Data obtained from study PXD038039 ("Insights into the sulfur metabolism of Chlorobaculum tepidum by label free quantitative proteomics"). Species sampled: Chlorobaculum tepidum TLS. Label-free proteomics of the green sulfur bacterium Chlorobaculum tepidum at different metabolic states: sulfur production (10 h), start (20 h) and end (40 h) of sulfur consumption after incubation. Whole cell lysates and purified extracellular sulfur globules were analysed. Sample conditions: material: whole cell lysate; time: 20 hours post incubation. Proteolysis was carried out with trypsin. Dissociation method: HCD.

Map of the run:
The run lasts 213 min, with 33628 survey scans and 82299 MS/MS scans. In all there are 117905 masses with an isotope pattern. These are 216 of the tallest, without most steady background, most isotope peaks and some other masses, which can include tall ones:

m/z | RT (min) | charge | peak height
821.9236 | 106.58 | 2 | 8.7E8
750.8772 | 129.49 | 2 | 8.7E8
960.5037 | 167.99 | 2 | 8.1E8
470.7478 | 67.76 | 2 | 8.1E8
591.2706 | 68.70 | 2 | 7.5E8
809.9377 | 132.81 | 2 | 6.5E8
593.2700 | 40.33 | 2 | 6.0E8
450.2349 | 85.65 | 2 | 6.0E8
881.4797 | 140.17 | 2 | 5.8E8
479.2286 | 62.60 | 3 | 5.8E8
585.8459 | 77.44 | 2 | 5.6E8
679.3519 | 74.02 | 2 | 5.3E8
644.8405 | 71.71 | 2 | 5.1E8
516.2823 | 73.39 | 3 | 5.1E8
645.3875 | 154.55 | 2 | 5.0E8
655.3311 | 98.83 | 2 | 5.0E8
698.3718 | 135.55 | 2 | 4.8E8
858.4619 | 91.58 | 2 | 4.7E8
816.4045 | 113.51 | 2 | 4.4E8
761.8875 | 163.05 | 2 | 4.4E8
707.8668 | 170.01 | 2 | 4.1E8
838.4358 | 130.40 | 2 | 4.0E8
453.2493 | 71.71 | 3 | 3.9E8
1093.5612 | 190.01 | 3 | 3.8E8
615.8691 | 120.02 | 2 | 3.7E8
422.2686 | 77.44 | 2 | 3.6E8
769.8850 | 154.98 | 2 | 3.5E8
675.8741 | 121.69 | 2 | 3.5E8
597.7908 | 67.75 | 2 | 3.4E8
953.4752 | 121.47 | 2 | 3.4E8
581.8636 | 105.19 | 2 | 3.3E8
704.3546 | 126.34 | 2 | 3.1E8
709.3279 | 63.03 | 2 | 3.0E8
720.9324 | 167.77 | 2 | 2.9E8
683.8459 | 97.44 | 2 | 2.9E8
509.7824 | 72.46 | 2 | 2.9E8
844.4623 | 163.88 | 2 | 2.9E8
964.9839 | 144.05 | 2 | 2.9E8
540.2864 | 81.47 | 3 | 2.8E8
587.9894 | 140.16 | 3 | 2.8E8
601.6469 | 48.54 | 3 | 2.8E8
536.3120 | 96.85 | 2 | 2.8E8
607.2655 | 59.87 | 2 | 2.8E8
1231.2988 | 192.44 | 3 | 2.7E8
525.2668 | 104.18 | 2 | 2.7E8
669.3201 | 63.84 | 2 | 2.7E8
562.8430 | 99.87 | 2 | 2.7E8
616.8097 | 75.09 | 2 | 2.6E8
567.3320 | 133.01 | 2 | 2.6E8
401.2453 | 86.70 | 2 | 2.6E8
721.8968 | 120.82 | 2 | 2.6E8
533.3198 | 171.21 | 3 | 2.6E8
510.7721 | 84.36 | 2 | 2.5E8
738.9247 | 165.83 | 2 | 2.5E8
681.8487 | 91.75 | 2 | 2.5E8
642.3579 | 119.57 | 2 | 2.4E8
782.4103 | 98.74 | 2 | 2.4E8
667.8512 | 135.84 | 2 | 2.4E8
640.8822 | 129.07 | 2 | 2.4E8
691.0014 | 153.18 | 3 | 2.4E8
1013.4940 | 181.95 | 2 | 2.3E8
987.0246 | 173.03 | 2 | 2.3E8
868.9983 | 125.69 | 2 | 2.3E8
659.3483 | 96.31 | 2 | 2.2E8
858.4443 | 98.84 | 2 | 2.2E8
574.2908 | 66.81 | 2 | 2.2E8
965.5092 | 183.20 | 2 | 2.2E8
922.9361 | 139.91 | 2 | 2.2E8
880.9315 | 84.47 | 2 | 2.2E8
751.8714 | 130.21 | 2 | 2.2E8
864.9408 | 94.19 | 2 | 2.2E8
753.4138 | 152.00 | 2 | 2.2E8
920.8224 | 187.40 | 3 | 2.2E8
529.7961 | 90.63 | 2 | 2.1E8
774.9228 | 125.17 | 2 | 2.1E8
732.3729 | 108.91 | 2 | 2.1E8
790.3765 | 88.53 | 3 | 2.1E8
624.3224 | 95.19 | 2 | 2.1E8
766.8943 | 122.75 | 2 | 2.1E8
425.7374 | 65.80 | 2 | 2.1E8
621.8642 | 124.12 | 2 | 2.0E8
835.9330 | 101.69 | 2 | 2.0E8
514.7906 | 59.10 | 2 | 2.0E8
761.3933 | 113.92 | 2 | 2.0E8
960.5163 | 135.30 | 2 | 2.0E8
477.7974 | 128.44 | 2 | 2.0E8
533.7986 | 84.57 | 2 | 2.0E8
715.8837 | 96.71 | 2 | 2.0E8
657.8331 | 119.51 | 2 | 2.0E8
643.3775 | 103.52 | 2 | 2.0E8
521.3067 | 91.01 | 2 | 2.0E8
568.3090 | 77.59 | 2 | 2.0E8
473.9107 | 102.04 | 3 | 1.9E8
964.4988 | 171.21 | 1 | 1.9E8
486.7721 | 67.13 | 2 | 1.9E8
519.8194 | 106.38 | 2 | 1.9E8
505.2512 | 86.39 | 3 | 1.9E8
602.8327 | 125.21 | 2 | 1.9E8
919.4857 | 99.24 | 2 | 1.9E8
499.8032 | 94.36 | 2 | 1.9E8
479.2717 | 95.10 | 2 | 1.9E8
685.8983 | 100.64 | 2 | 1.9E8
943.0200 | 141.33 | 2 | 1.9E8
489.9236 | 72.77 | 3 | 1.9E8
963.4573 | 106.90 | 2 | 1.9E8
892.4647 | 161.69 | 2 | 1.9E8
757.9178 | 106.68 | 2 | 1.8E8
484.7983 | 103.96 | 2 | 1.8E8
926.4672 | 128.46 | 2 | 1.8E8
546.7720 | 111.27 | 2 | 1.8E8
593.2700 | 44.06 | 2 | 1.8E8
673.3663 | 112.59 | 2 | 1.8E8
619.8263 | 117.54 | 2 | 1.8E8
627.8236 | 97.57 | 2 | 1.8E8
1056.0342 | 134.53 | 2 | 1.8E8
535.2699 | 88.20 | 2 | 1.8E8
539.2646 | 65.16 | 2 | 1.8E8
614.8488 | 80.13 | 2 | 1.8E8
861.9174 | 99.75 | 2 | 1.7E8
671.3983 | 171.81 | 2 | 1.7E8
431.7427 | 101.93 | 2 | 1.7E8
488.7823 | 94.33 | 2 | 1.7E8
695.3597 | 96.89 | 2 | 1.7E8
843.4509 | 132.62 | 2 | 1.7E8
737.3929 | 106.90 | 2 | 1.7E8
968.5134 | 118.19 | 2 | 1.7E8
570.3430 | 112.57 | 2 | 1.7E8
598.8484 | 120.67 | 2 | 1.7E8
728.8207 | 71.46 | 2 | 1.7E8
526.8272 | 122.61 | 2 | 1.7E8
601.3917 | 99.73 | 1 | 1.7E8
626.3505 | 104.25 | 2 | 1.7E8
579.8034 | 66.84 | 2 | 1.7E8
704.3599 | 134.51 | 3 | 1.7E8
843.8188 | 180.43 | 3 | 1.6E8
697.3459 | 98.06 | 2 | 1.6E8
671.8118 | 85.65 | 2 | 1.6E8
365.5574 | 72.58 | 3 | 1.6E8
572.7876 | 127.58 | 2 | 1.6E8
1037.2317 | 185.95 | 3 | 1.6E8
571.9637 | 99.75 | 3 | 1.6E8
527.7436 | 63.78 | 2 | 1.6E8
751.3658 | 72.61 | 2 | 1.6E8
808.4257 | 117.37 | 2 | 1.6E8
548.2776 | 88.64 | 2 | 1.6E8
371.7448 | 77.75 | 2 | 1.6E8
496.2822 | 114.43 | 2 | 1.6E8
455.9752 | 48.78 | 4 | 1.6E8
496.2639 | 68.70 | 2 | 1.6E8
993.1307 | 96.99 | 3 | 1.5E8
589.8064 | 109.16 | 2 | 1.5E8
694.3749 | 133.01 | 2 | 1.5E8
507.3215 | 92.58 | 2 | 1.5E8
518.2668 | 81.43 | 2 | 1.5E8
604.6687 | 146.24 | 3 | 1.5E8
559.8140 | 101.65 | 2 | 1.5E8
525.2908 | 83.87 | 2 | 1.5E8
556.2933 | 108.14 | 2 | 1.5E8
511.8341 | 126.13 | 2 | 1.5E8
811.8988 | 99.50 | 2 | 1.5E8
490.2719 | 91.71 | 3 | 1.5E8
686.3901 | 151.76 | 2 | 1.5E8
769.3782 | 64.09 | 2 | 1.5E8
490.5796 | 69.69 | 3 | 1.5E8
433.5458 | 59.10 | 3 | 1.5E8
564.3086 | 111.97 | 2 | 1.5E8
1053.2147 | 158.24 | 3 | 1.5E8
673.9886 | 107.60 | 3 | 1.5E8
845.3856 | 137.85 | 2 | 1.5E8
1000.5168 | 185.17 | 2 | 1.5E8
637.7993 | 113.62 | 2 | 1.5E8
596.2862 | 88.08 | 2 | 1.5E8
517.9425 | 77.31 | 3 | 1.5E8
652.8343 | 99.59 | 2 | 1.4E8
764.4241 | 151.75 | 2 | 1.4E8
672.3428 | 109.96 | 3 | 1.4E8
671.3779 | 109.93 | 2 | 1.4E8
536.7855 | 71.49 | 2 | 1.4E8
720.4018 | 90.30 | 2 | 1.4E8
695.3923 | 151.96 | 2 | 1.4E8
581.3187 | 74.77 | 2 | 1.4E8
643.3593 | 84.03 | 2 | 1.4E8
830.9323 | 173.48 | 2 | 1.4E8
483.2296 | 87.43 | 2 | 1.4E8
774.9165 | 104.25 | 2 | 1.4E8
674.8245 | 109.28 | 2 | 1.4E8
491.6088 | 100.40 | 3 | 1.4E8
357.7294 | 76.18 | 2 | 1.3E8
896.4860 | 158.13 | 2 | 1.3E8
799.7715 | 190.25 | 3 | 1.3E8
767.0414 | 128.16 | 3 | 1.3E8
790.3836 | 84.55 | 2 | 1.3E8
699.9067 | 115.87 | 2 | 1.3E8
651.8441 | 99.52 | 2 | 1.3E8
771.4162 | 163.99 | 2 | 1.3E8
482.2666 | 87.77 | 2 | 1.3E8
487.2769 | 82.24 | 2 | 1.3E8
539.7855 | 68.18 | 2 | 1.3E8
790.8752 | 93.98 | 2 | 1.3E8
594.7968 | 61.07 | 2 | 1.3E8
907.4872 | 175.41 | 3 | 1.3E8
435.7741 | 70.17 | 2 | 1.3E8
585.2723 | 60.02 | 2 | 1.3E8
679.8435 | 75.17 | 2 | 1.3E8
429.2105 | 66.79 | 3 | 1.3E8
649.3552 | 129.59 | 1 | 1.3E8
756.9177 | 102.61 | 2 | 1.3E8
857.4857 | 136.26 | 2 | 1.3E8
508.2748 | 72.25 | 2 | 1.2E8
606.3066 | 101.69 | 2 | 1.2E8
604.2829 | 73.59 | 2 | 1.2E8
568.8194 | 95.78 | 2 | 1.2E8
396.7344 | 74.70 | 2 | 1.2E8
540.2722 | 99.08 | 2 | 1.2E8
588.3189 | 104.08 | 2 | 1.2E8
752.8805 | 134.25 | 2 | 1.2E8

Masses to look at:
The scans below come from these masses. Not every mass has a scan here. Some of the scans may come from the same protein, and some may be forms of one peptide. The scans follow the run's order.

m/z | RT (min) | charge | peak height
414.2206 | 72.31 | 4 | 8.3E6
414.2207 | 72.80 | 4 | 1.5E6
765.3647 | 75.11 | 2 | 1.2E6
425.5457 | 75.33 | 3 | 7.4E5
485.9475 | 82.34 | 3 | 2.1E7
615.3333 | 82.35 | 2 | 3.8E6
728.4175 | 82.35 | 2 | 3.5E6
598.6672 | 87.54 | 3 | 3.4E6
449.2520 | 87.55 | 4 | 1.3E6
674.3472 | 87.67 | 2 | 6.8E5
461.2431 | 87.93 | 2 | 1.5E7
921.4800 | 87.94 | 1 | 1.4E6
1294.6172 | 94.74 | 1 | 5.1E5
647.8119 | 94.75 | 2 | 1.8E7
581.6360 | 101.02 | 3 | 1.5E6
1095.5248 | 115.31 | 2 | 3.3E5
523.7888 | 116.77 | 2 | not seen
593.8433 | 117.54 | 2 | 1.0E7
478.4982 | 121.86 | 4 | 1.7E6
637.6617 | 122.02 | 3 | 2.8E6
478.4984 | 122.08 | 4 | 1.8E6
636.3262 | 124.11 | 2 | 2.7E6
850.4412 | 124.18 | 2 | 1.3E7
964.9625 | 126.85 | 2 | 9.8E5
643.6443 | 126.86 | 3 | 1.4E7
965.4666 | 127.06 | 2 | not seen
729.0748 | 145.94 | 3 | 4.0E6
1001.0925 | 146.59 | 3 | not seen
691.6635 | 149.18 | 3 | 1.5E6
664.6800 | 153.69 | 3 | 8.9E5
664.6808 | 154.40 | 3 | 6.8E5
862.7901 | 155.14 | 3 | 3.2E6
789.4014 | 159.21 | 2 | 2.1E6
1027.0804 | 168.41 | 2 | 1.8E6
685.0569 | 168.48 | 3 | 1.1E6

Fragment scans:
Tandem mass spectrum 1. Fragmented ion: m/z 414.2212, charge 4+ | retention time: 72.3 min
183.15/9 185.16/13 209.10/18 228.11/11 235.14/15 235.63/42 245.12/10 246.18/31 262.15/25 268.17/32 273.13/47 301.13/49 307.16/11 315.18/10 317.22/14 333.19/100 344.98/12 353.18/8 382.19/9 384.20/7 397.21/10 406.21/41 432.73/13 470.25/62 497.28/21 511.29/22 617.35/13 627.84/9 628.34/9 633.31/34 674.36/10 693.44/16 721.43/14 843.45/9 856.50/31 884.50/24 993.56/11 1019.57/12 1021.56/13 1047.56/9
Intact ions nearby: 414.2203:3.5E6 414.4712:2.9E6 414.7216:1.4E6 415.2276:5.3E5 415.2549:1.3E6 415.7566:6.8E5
Sequence: HYVGRPTPLYHASR
Conf.: near certain
Also possible: none
Protein: Tryptophan synthase beta chain (trpB-1, Q8KF11)
Assigned peaks: 262.15 y2 | 333.19 y3 | 470.25 y4 | 235.63 y4++ | 633.31 y5 | 843.45 y7 | 627.84 y11++ | 301.13 b2 | 307.16 b5++ | 406.21 b7++ | 1021.56 b9 | 511.29 b9++ | 245.12 y2-NH3 | 315.18 y3-H2O | 382.19 b3-H2O | 397.21 b7-H2O++ | 273.13 a2 | 993.56 a9 | 209.10 internal HA | 628.34 y11++ M+1

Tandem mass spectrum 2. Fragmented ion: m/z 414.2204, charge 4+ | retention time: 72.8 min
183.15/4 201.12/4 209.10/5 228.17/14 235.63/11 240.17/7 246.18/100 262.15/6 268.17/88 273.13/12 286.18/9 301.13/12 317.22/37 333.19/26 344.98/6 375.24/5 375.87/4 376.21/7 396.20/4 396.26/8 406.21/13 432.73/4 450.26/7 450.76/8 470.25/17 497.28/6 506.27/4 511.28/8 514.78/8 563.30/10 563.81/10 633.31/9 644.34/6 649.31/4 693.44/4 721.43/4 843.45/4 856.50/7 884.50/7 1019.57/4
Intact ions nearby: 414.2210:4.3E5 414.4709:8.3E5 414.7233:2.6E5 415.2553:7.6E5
The same precursor as scan 1. The peaks in common include that scan's b7++, b9++, y2, y3, y4, y4++, y5 and y7.
Sequence: HYVGRPTPLYHASR
Conf.: near certain
Also possible: none
Protein: Tryptophan synthase beta chain (trpB-1, Q8KF11)
Assigned peaks: 262.15 y2 | 333.19 y3 | 470.25 y4 | 235.63 y4++ | 633.31 y5 | 843.45 y7 | 506.27 y13+++ | 301.13 b2 | 406.21 b7++ | 511.28 b9++ | 273.13 a2

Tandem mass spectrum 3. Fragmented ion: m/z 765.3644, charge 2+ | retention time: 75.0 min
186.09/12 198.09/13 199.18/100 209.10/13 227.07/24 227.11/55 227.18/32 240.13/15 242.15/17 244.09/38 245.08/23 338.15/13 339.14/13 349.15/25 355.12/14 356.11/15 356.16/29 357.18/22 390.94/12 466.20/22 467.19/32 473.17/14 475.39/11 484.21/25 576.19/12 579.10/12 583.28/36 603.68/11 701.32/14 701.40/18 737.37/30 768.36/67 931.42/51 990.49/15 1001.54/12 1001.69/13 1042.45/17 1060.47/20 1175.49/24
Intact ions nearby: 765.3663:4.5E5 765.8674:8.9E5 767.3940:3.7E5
Sequence: LLQDEYGQVQEAH
Conf.: near certain
Also possible: none
Protein: Tryptophan synthase beta chain (trpB-1, Q8KF11)
Assigned peaks: 227.11 y2 | 356.16 y3 | 484.21 y4 | 583.28 y5 | 768.36 y7 | 931.42 y8 | 1060.47 y9 | 1175.49 y10 | 227.18 b2 | 209.10 y2-H2O | 338.15 y3-H2O | 466.20 y4-H2O | 467.19 y4-NH3 | 1042.45 y9-H2O | 199.18 a2 | 186.09 internal GQ | 227.07 internal DE-H2O | 242.15 internal LQ | 244.09 internal QD | 245.08 internal DE | 349.15 internal YGQ | 357.18 internal LQD

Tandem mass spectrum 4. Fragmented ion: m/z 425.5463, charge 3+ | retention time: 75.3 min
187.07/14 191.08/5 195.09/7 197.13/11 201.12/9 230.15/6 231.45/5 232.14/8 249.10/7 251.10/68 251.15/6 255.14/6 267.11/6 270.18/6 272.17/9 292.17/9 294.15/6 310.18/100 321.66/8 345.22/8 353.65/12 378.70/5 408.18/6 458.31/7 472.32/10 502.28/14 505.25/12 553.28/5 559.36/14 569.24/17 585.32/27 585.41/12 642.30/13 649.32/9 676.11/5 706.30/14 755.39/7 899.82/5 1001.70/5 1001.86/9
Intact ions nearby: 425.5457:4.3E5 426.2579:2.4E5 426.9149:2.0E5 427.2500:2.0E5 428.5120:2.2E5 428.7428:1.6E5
Sequence: GEIGVLHGSMM[+15.9949]K
Conf.: likely
Also possible: GEIGVLHGSM[+15.9949]MK [long shot]
Same sequence; the site is what is uncertain.
Protein: Tryptophan synthase beta chain (trpB-1, Q8KF11)
Assigned peaks for the first candidate: 294.15 y2 | 569.24 y5 | 706.30 y6 | 353.65 y6++ | 187.07 b2 | 230.15 y2-CH4SO | 505.25 y5-CH4SO | 642.30 y6-CH4SO | 321.66 y6-CH4SO++ | 755.39 y7-CH4SO

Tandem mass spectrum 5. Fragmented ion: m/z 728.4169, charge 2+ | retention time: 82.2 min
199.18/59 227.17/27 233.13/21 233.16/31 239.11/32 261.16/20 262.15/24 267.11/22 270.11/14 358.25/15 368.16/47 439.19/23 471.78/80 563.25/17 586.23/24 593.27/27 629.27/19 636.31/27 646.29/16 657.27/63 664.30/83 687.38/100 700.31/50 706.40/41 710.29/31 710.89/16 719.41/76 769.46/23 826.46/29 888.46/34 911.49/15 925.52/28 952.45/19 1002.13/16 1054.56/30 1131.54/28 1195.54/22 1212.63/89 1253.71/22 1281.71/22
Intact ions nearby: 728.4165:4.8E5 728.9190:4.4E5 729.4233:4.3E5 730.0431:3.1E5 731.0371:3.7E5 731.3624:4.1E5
Sequence: LLGTEVRPVTAGSR
Conf.: very likely
Also possible: none
Protein: Tryptophan synthase beta chain (trpB-1, Q8KF11)
Assigned peaks: 262.15 y2 | 687.38 y7 | 471.78 y9++ | 227.17 b2 | 769.46 b7 | 1281.71 b13 | 826.46 y8-NH3 | 925.52 y9-NH3 | 1054.56 y10-NH3 | 1212.63 y12-NH3 | 199.18 a2 | 1253.71 a13 | 719.41 prec-H2O++

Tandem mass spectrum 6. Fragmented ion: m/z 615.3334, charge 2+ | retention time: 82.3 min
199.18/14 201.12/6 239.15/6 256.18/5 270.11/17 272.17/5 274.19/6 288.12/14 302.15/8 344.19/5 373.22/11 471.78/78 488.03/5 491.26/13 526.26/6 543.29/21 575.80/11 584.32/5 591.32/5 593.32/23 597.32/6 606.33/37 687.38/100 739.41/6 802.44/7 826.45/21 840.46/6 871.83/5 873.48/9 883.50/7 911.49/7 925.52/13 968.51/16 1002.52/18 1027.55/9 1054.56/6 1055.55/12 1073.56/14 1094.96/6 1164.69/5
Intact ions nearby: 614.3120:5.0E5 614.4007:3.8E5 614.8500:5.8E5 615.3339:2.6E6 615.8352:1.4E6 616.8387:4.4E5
Compared with scan 5, this peptide measures about 226.17 Da lighter. The two peak together, so the shorter may have broken off the longer in the ion source. Shared peaks include that scan's y7 and y9++. Moved by the same mass: scan 5's b7 to 543.29 (b5 here), b13 to 1055.55 (b11 here).
Sequence: GTEVRPVTAGSR
Conf.: near certain
Also possible: none
Protein: Tryptophan synthase beta chain (trpB-1, Q8KF11)
Assigned peaks: 491.26 y5 | 687.38 y7 | 344.19 y7++ | 471.78 y9++ | 288.12 b3 | 543.29 b5 | 739.41 b7 | 840.46 b8 | 911.49 b9 | 968.51 b10 | 1055.55 b11 | 302.15 y3-NH3 | 826.45 y8-NH3 | 925.52 y9-NH3 | 1054.56 y10-NH3 | 270.11 b3-H2O | 526.26 b5-NH3 | 883.50 a9 | 1027.55 a11 | 606.33 prec-H2O++ | 201.12 internal VT | 256.18 internal VR

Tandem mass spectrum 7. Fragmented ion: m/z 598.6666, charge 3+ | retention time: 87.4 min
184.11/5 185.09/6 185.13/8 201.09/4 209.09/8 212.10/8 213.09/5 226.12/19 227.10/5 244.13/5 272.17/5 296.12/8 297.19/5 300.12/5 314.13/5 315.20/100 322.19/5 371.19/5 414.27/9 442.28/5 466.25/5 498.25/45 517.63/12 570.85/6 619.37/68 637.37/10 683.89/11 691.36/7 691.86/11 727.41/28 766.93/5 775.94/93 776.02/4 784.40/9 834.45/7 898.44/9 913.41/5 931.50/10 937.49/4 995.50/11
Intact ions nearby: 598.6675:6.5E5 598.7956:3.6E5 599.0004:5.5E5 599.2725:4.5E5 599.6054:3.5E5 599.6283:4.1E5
Sequence: DKPSEPLGTASIRPIGR
Conf.: very likely
Also possible: none
Protein: Thiamine-phosphate synthase (thiE, Q8KD79)
Assigned peaks: 442.28 y4 | 570.85 y11++ | 619.37 y12++ | 683.89 y13++ | 727.41 y14++ | 775.94 y15++ | 517.63 y15+++ | 244.13 b2 | 766.93 y15-H2O++ | 226.12 b2-H2O | 227.10 b2-NH3 | 185.09 internal PS | 296.12 internal PSE-H2O | 314.13 internal PSE

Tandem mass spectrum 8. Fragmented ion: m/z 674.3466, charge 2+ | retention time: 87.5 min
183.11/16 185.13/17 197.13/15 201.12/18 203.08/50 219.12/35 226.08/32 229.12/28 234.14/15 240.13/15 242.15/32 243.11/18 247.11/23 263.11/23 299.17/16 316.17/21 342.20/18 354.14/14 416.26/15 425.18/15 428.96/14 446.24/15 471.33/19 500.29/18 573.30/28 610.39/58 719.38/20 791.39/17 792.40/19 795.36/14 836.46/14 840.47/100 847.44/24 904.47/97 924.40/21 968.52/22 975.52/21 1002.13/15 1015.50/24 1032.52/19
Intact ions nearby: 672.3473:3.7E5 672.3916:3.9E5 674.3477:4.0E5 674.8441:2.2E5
Sequence: MALQGGAGM[+15.9949]VQLR
Conf.: near certain
Also possible: none
Protein: Thiamine-phosphate synthase (thiE, Q8KD79)
Assigned peaks: 416.26 y3 | 719.38 y6 | 847.44 y8 | 904.47 y9 | 1032.52 y10 | 573.30 y11++ | 203.08 b2 | 316.17 b3 | 840.47 y9-CH4SO | 968.52 y10-CH4SO | 1015.50 y10-NH3 | 243.11 internal QGG | 299.17 internal LQG

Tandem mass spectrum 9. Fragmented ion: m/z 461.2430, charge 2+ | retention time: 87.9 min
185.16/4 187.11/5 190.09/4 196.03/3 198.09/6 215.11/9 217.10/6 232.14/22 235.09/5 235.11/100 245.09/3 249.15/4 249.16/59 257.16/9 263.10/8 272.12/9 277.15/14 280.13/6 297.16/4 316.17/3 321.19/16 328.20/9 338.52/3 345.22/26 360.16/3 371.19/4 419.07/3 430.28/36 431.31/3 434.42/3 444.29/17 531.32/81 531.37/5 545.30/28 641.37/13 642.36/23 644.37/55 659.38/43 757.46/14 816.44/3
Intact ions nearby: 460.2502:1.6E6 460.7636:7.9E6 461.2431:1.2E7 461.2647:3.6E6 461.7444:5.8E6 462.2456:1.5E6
Sequence: DFQSVIGR
Conf.: near certain
Also possible: none
Protein: Tryptophan synthase beta chain (trpB-1, Q8KF11)
Assigned peaks: 232.14 y2 | 345.22 y3 | 444.29 y4 | 531.32 y5 | 659.38 y6 | 263.10 b2 | 215.11 y2-NH3 | 328.20 y3-NH3 | 257.16 y5-H2O++ | 641.37 y6-H2O | 642.36 y6-NH3 | 321.19 y6-H2O++ | 245.09 b2-H2O | 235.11 a2 | 187.11 internal SV
Likely co-fragmented peptide: YLVDGVVR (2+, m/z 460.76): 277.15 b2 | 430.28 y4 | 545.30 y5 | 644.37 y6 | 757.46 y7

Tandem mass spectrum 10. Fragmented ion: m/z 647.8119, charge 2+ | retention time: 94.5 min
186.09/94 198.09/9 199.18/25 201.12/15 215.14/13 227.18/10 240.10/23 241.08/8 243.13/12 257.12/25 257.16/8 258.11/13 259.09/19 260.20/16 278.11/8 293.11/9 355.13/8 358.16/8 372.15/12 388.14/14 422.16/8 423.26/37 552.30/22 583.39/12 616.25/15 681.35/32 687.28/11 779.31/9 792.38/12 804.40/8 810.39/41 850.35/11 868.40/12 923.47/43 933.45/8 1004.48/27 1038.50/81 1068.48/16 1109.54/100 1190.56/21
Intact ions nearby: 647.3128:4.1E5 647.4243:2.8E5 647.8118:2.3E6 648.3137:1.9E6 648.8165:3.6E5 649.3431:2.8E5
Sequence: NAADLEEEYLK
Conf.: near certain
Also possible: none
Protein: Tryptophan synthase beta chain (trpB-1, Q8KF11)
Assigned peaks: 260.20 y2 | 423.26 y3 | 552.30 y4 | 681.35 y5 | 810.39 y6 | 923.47 y7 | 1038.50 y8 | 1109.54 y9 | 186.09 b2 | 257.12 b3 | 372.15 b4 | 792.38 y6-H2O | 240.10 b3-NH3 | 355.13 b4-NH3 | 215.14 internal LE-CO | 241.08 internal EE-H2O | 243.13 internal LE | 258.11 internal AAD | 259.09 internal EE | 293.11 internal EY | 358.16 internal DLE | 388.14 internal EEE | 422.16 internal EEY

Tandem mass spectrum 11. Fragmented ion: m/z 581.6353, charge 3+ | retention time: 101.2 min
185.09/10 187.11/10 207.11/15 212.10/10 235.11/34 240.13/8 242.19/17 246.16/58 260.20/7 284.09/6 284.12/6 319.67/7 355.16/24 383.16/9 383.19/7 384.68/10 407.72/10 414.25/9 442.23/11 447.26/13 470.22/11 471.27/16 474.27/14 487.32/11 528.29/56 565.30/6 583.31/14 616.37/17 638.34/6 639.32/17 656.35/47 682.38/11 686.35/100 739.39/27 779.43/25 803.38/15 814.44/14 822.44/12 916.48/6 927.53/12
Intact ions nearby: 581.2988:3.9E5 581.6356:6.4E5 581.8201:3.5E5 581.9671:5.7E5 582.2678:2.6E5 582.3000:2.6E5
Sequence: none found

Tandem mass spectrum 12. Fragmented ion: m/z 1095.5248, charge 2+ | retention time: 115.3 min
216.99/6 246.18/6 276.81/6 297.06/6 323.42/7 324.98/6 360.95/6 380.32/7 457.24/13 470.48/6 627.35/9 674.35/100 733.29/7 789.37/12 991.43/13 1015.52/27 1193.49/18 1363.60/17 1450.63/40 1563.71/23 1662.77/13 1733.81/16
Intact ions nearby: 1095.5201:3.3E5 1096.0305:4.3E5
Sequence: AGASGIAVISAVSDSDDPETATR
Conf.: very likely
Also possible: none
Protein: Thiamine-phosphate synthase (thiE, Q8KD79)
Assigned peaks: 674.35 y6 | 789.37 y7 | 991.43 y9 | 1193.49 y11 | 1363.60 y13 | 1450.63 y14 | 1563.71 y15 | 1662.77 y16 | 1733.81 y17 | 457.24 b6 | 627.35 b8

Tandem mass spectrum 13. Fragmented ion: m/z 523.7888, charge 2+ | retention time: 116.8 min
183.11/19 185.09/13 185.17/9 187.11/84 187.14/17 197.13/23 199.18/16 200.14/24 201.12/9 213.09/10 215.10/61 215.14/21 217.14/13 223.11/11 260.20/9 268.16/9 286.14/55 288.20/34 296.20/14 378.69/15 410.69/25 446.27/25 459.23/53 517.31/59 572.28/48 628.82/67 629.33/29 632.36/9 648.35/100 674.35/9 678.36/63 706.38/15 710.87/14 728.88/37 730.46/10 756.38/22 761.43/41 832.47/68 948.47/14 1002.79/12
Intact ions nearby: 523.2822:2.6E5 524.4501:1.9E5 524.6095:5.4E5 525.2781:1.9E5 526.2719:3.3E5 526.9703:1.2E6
Sequence: DVALMATLGR
Conf.: near certain
Also possible: none
Protein: Uncharacterized protein (CT1012, Q8KDN3)
Assigned peaks: 446.27 y4 | 517.31 y5 | 648.35 y6 | 761.43 y7 | 832.47 y8 | 215.10 b2 | 286.14 b3 | 187.11 a2 | 187.14 internal TL-CO | 197.13 internal TL-H2O | 215.14 internal TL

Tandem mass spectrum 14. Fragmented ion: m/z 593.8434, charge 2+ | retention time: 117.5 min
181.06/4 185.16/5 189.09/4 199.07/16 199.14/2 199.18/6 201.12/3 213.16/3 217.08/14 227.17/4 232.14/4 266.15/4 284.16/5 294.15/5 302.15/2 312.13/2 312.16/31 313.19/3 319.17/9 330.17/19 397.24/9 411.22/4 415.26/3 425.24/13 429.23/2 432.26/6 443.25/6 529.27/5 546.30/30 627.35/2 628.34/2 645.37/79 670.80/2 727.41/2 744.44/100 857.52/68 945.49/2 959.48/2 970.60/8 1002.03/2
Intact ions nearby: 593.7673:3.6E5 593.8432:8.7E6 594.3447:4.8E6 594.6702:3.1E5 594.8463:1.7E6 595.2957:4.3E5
Sequence: ESIIVVNLSGR
Conf.: near certain
Also possible: none
Protein: Tryptophan synthase beta chain (trpB-1, Q8KF11)
Assigned peaks: 232.14 y2 | 319.17 y3 | 432.26 y4 | 546.30 y5 | 645.37 y6 | 744.44 y7 | 857.52 y8 | 970.60 y9 | 217.08 b2 | 330.17 b3 | 443.25 b4 | 302.15 y3-NH3 | 529.27 y5-NH3 | 627.35 y6-H2O | 628.34 y6-NH3 | 727.41 y7-NH3 | 199.07 b2-H2O | 312.16 b3-H2O | 425.24 b4-H2O | 189.09 a2 | 415.26 a4 | 185.16 internal IV-CO | 199.14 internal VV | 199.18 internal II-CO | 201.12 internal SI | 213.16 internal IV | 227.17 internal II | 313.19 internal VVN

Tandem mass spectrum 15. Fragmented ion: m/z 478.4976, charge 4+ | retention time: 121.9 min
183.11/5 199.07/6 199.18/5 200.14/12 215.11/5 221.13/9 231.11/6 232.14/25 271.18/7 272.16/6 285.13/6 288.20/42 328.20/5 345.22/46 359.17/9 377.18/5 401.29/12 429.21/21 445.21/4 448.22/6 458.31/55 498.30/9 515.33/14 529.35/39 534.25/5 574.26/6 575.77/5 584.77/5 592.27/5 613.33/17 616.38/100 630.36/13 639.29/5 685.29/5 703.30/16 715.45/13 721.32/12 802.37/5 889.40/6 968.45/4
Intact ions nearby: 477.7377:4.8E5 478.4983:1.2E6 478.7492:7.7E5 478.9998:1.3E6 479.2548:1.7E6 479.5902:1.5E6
Sequence: AKNDPEFHQTLDNLLR
Conf.: near certain
Also possible: none
Protein: Tryptophan synthase beta chain (trpB-1, Q8KF11)
Assigned peaks: 288.20 y2 | 401.29 y3 | 515.33 y4 | 630.36 y5 | 200.14 b2 | 429.21 b4 | 802.37 b7 | 534.25 b9++ | 584.77 b10++ | 271.18 y2-NH3 | 498.30 y4-NH3 | 613.33 y5-NH3 | 183.11 b2-NH3 | 575.77 b10-H2O++ | 639.29 internal PEFHQ

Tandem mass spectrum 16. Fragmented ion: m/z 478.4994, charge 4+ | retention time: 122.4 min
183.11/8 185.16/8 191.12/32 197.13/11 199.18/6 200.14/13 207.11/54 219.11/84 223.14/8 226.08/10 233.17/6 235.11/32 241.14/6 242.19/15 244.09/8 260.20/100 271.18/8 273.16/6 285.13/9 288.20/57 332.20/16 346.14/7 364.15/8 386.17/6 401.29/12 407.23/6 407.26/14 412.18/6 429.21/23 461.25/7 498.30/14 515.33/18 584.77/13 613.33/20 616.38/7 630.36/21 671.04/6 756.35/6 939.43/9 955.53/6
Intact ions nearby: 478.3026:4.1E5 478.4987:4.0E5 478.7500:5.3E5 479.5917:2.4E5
Same precursor as scan 15. Shared peaks include that scan's b2, b4, b10++, y2, y3, y4 and y5.
Sequence: AKNDPEFHQTLDNLLR
Conf.: near certain
Also possible: none
Protein: Tryptophan synthase beta chain (trpB-1, Q8KF11)
Assigned peaks: 288.20 y2 | 401.29 y3 | 515.33 y4 | 630.36 y5 | 200.14 b2 | 429.21 b4 | 939.43 b8 | 584.77 b10++ | 271.18 y2-NH3 | 498.30 y4-NH3 | 613.33 y5-NH3 | 955.53 y8-NH3 | 183.11 b2-NH3 | 412.18 b4-NH3

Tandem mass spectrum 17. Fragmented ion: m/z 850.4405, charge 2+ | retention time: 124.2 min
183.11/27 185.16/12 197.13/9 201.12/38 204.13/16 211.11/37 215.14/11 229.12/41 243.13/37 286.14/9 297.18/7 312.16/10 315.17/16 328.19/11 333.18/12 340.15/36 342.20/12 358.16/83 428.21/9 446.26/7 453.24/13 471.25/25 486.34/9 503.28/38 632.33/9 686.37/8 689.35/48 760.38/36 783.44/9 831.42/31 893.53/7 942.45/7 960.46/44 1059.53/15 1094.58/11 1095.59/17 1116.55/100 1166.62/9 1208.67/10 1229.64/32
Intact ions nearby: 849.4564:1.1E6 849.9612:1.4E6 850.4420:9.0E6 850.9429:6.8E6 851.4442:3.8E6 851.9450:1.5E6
Sequence: EVELIGVEAAGEGLEGK
Conf.: near certain
Also possible: none
Protein: Tryptophan synthase beta chain (trpB-1, Q8KF11)
Assigned peaks: 204.13 y2 | 333.18 y3 | 446.26 y4 | 503.28 y5 | 632.33 y6 | 689.35 y7 | 760.38 y8 | 831.42 y9 | 960.46 y10 | 1059.53 y11 | 1116.55 y12 | 1229.64 y13 | 229.12 b2 | 358.16 b3 | 471.25 b4 | 315.17 y3-H2O | 942.45 y10-H2O | 211.11 b2-H2O | 340.15 b3-H2O | 453.24 b4-H2O | 201.12 a2 | 215.14 internal EL-CO | 243.13 internal EL | 286.14 internal GVE | 342.20 internal VEL

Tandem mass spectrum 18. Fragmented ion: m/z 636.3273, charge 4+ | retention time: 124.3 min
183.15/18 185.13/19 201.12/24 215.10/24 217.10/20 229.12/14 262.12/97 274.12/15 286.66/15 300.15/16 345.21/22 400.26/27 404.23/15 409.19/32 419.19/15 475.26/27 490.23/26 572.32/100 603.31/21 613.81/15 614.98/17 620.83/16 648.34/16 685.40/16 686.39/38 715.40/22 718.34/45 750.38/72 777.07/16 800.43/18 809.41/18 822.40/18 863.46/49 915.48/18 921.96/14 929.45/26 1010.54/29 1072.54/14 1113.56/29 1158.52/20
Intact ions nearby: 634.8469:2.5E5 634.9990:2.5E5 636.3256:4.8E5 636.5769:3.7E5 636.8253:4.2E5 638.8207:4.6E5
Sequence: VDIAMAVHADGVHLGQQDLPASAAR
Conf.: very likely
Also possible: none
Protein: Thiamine-phosphate synthase (thiE, Q8KD79)
Assigned peaks: 404.23 y4 | 475.26 y5 | 572.32 y6 | 286.66 y6++ | 685.40 y7 | 800.43 y8 | 1113.56 y11 | 921.96 y18++ | 614.98 y18+++ | 1072.54 y21++ | 215.10 b2 | 929.45 b18++ | 274.12 internal AMA | 300.15 internal DIA
Likely co-fragmented peptide: FNFIGSALQM[+15.9949]K (2+, m/z 636.33): 262.12 b2 | 409.19 b3 | 750.38 y7 | 863.46 y8 | 1010.54 y9

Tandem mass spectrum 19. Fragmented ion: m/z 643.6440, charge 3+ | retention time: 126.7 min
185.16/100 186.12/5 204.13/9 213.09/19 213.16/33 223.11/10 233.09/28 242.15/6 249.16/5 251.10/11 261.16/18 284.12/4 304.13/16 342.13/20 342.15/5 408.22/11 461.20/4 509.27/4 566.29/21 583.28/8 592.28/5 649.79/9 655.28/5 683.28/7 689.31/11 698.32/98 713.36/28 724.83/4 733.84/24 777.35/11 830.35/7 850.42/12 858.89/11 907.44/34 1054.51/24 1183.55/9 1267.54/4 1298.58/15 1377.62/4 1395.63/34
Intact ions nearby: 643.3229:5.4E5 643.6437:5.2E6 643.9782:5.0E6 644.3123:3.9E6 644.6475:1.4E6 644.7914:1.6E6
Sequence: VIYSAPDEFGHFGTFGGK
Conf.: near certain
Also possible: none
Protein: Tryptophan synthase beta chain (trpB-1, Q8KF11)
Assigned peaks: 204.13 y2 | 261.16 y3 | 408.22 y4 | 509.27 y5 | 566.29 y6 | 713.36 y7 | 850.42 y8 | 907.44 y9 | 1054.51 y10 | 1183.55 y11 | 592.28 y11++ | 1298.58 y12 | 649.79 y12++ | 1395.63 y13 | 698.32 y13++ | 733.84 y14++ | 777.35 y15++ | 858.89 y16++ | 213.16 b2 | 186.12 y2-H2O | 583.28 y11-H2O++ | 1377.62 y13-H2O | 689.31 y13-H2O++ | 724.83 y14-H2O++ | 185.16 a2 | 213.09 internal PD | 223.11 internal YS-CO | 233.09 internal YS-H2O | 251.10 internal YS | 284.12 internal APD | 342.13 internal PDE | 342.15 internal FGH | 683.28 internal PDEFGH

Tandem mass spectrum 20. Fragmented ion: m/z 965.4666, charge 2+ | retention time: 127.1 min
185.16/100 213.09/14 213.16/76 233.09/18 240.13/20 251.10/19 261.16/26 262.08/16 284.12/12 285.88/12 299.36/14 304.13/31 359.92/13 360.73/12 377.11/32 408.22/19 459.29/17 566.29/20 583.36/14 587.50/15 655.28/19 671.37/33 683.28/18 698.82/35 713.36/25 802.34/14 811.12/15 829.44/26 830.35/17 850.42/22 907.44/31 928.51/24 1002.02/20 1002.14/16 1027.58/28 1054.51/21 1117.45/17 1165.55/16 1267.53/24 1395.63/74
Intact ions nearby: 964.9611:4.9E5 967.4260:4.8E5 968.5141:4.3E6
Sequence: VIYSAPDEFGHFGTFGGK isolated at M+1
Conf.: near certain
Also possible: none
Protein: Tryptophan synthase beta chain (trpB-1, Q8KF11)
Assigned peaks: 261.16 y3 | 408.22 y4 | 566.29 y6 | 713.36 y7 | 850.42 y8 | 907.44 y9 | 1054.51 y10 | 1395.63 y13 | 213.16 b2 | 1165.55 y11-H2O | 185.16 a2 | 213.09 internal PD | 233.09 internal YS-H2O | 251.10 internal YS | 284.12 internal APD | 683.28 internal PDEFGH

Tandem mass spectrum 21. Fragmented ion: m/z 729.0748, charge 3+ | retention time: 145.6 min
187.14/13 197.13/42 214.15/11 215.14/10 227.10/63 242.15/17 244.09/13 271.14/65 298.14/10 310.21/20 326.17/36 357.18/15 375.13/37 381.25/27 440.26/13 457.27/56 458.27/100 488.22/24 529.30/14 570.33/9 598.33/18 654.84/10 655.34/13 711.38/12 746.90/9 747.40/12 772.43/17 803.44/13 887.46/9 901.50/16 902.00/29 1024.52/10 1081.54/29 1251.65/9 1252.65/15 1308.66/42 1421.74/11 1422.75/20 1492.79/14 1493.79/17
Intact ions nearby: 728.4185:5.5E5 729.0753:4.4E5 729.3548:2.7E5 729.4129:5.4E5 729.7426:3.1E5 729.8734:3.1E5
Sequence: AAQLPVIAIGGIGHDNAAEVIR
Conf.: near certain
Also possible: none
Protein: Thiamine-phosphate synthase (thiE, Q8KD79)
Assigned peaks: 772.43 y7 | 887.46 y8 | 1024.52 y9 | 1081.54 y10 | 1251.65 y12 | 1308.66 y13 | 654.84 y13++ | 1421.74 y14 | 711.38 y14++ | 1492.79 y15 | 746.90 y15++ | 803.44 y16++ | 901.50 y18++ | 271.14 b3 | 242.15 internal AIG | 310.21 internal LPV | 381.25 internal PVIA | 655.34 y13++ M+1 | 747.40 y15++ M+1 | 902.00 y18++ M+1 | 1493.79 y15 M+1

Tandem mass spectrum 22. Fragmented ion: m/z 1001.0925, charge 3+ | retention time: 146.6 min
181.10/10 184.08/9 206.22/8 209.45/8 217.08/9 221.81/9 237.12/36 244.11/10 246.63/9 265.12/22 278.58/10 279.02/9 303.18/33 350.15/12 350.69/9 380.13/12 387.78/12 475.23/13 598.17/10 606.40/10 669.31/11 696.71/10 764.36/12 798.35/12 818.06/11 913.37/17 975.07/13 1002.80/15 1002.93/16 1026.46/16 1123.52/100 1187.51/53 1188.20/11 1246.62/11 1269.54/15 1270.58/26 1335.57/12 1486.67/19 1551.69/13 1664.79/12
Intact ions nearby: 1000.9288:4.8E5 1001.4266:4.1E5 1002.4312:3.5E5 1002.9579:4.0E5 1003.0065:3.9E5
Sequence: unassigned

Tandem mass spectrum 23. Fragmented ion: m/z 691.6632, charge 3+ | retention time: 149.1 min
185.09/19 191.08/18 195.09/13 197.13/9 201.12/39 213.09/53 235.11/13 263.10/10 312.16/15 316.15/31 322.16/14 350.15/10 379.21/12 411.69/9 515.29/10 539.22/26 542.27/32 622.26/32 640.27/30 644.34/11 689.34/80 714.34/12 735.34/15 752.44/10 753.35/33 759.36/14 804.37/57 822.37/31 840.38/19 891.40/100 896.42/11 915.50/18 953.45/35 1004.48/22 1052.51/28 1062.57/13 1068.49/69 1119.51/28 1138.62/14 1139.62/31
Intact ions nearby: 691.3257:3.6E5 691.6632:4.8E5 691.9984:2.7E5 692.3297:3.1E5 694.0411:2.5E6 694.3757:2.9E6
Sequence: REDEALVM[+15.9949]SFDEFEAIR
Conf.: toss-up
Also possible: none
Protein: UPF0251 protein CT1277 (CT1277, Q8KCY0), if the peptide is right
Assigned peaks: 714.34 b6 | 622.26 y10-NH3++

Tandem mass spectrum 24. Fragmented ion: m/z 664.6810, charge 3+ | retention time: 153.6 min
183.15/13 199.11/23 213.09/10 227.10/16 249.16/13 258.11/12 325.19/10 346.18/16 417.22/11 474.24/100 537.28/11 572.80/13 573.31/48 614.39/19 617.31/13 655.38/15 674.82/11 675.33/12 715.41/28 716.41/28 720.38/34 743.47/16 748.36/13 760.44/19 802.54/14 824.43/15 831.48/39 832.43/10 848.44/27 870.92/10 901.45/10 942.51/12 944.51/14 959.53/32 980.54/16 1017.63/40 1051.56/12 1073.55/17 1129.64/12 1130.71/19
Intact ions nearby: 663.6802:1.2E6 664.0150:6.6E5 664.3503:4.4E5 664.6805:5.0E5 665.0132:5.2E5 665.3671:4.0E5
Sequence: VPLSETFGLEAGAFVGAGGGR
Conf.: very likely
Also possible: none
Protein: Uncharacterized protein (CT1012, Q8KDN3)
Assigned peaks: 346.18 y4 | 417.22 y5 | 474.24 y6 | 573.31 y7 | 720.38 y8 | 848.44 y10 | 944.51 b9 | 1073.55 b10 | 258.11 internal EAG

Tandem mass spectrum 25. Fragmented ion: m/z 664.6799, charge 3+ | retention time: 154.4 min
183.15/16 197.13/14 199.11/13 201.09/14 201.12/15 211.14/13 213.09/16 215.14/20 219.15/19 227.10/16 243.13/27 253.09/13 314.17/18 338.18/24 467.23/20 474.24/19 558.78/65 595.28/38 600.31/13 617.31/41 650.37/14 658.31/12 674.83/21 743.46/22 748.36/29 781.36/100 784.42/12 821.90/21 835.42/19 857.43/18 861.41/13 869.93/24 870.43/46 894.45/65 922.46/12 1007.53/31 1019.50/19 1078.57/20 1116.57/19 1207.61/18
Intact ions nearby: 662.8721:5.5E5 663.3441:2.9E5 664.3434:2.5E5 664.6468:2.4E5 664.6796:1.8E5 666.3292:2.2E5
Sequence: IEAVTGAAAEALLWQEYR isolated at M+1
Conf.: very likely
Also possible: none
Protein: Alanine--tRNA ligase (alaS, Q8KG04)
Assigned peaks: 338.18 y2 | 467.23 y3 | 595.28 y4 | 781.36 y5 | 894.45 y6 | 1007.53 y7 | 1078.57 y8 | 1207.61 y9 | 243.13 b2 | 314.17 b3 | 784.42 b9 | 215.14 a2 | 201.09 internal EA | 201.12 internal VT

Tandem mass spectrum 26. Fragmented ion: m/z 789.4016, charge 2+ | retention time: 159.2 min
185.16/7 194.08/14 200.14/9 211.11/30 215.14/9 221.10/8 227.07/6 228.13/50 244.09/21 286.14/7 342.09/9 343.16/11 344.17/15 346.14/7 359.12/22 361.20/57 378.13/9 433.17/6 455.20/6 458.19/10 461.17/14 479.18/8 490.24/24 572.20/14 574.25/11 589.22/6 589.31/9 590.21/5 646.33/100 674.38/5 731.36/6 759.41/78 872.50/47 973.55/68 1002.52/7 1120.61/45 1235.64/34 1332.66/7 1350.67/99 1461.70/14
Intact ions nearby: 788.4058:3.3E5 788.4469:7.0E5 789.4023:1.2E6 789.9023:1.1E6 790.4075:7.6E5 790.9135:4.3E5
Sequence: VQDDFTLLGVEWR
Conf.: near certain
Also possible: none
Protein: Uncharacterized protein (CT1012, Q8KDN3)
Assigned peaks: 361.20 y2 | 490.24 y3 | 589.31 y4 | 646.33 y5 | 759.41 y6 | 872.50 y7 | 973.55 y8 | 1120.61 y9 | 1235.64 y10 | 1350.67 y11 | 228.13 b2 | 343.16 b3 | 458.19 b4 | 344.17 y2-NH3 | 1332.66 y11-H2O | 1461.70 y12-NH3 | 211.11 b2-NH3 | 200.14 a2 | 215.14 internal TL | 244.09 internal QD | 286.14 internal GVE | 359.12 internal QDD | 378.13 internal DDF | 479.18 internal DDFT

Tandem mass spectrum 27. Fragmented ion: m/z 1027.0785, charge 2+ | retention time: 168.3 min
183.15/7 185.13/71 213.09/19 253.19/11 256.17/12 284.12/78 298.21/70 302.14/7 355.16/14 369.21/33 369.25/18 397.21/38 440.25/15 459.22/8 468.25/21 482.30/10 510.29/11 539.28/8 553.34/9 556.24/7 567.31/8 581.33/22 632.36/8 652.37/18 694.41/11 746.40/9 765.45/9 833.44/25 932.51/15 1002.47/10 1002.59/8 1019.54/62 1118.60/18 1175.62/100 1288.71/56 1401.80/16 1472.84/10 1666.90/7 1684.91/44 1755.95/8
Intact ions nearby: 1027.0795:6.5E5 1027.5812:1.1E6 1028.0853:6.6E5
Sequence: ALLAPDAIIGVSVSNATEAIK
Conf.: near certain
Also possible: none
Protein: Thiamine-phosphate synthase (thiE, Q8KD79)
Assigned peaks: 632.36 y6 | 746.40 y7 | 833.44 y8 | 932.51 y9 | 1019.54 y10 | 1118.60 y11 | 1175.62 y12 | 1288.71 y13 | 1401.80 y14 | 1472.84 y15 | 1684.91 y17 | 1755.95 y18 | 185.13 b2 | 298.21 b3 | 369.25 b4 | 581.33 b6 | 652.37 b7 | 765.45 b8 | 1666.90 y17-H2O | 553.34 a6 | 213.09 internal PD | 284.12 internal APD | 302.14 internal ATE | 355.16 internal APDA | 397.21 internal LAPD | 510.29 internal PDAII | 567.31 internal PDAIIG

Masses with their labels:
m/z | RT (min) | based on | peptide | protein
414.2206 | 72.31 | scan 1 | HYVGRPTPLYHASR | trpB-1
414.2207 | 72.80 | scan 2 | HYVGRPTPLYHASR | trpB-1
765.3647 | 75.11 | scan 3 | LLQDEYGQVQEAH | trpB-1
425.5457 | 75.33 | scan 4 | GEIGVLHGSMM[+15.9949]K (site uncertain) | trpB-1
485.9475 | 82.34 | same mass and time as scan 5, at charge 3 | LLGTEVRPVTAGSR | trpB-1
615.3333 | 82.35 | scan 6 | GTEVRPVTAGSR | trpB-1
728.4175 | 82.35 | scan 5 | LLGTEVRPVTAGSR | trpB-1
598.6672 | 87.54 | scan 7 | DKPSEPLGTASIRPIGR | thiE
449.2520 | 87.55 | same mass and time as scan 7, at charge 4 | DKPSEPLGTASIRPIGR | thiE
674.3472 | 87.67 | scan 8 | MALQGGAGM[+15.9949]VQLR | thiE
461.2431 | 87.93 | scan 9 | DFQSVIGR | trpB-1
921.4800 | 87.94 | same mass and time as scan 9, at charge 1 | DFQSVIGR | trpB-1
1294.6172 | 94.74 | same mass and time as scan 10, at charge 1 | NAADLEEEYLK | trpB-1
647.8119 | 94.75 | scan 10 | NAADLEEEYLK | trpB-1
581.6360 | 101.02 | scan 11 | unknown | -
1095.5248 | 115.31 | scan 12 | AGASGIAVISAVSDSDDPETATR | thiE
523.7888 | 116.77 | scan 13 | DVALMATLGR | Uncharacterized protein (Q8KDN3)
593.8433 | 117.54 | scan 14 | ESIIVVNLSGR | trpB-1
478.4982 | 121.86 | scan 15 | AKNDPEFHQTLDNLLR | trpB-1
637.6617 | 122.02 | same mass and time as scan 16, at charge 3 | AKNDPEFHQTLDNLLR | trpB-1
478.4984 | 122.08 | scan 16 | AKNDPEFHQTLDNLLR | trpB-1
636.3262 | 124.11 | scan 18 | VDIAMAVHADGVHLGQQDLPASAAR | thiE
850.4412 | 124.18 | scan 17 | EVELIGVEAAGEGLEGK | trpB-1
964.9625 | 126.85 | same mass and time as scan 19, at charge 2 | VIYSAPDEFGHFGTFGGK | trpB-1
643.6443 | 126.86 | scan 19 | VIYSAPDEFGHFGTFGGK | trpB-1
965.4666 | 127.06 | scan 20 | VIYSAPDEFGHFGTFGGK isolated at M+1 | trpB-1
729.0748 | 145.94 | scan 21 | AAQLPVIAIGGIGHDNAAEVIR | thiE
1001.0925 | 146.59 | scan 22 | unknown | -
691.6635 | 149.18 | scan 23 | REDEALVM[+15.9949]SFDEFEAIR (uncertain) | CT1277, if the peptide is right
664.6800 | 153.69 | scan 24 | VPLSETFGLEAGAFVGAGGGR | Uncharacterized protein (Q8KDN3)
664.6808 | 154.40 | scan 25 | IEAVTGAAAEALLWQEYR isolated at M+1 | alaS
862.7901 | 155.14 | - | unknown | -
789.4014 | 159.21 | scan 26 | VQDDFTLLGVEWR | Uncharacterized protein (Q8KDN3)
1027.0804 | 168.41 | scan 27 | ALLAPDAIIGVSVSNATEAIK | thiE
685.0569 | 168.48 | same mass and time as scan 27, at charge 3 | ALLAPDAIIGVSVSNATEAIK | thiE

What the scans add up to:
- Scans 1, 2, 3, 4, 5, 6, 9, 10, 14, 15, 16, 17, 19 and 20: 11 peptides of Tryptophan synthase beta chain (trpB-1, Q8KF11). These scans cover residues 5-22, 31-71, 159-172, 211-218, 258-274, 282-306 and 376-386 of its 400 residues.
- Scans 7, 8, 12, 18, 21 and 27: 6 peptides of Thiamine-phosphate synthase (thiE, Q8KD79). These scans cover residues 24-36, 69-114 and 135-196 of its 204 residues.
- Scans 13, 24 and 26: 3 peptides of Uncharacterized protein (CT1012, Q8KDN3). These scans cover residues 92-112, 205-217 and 448-457 of its 479 residues.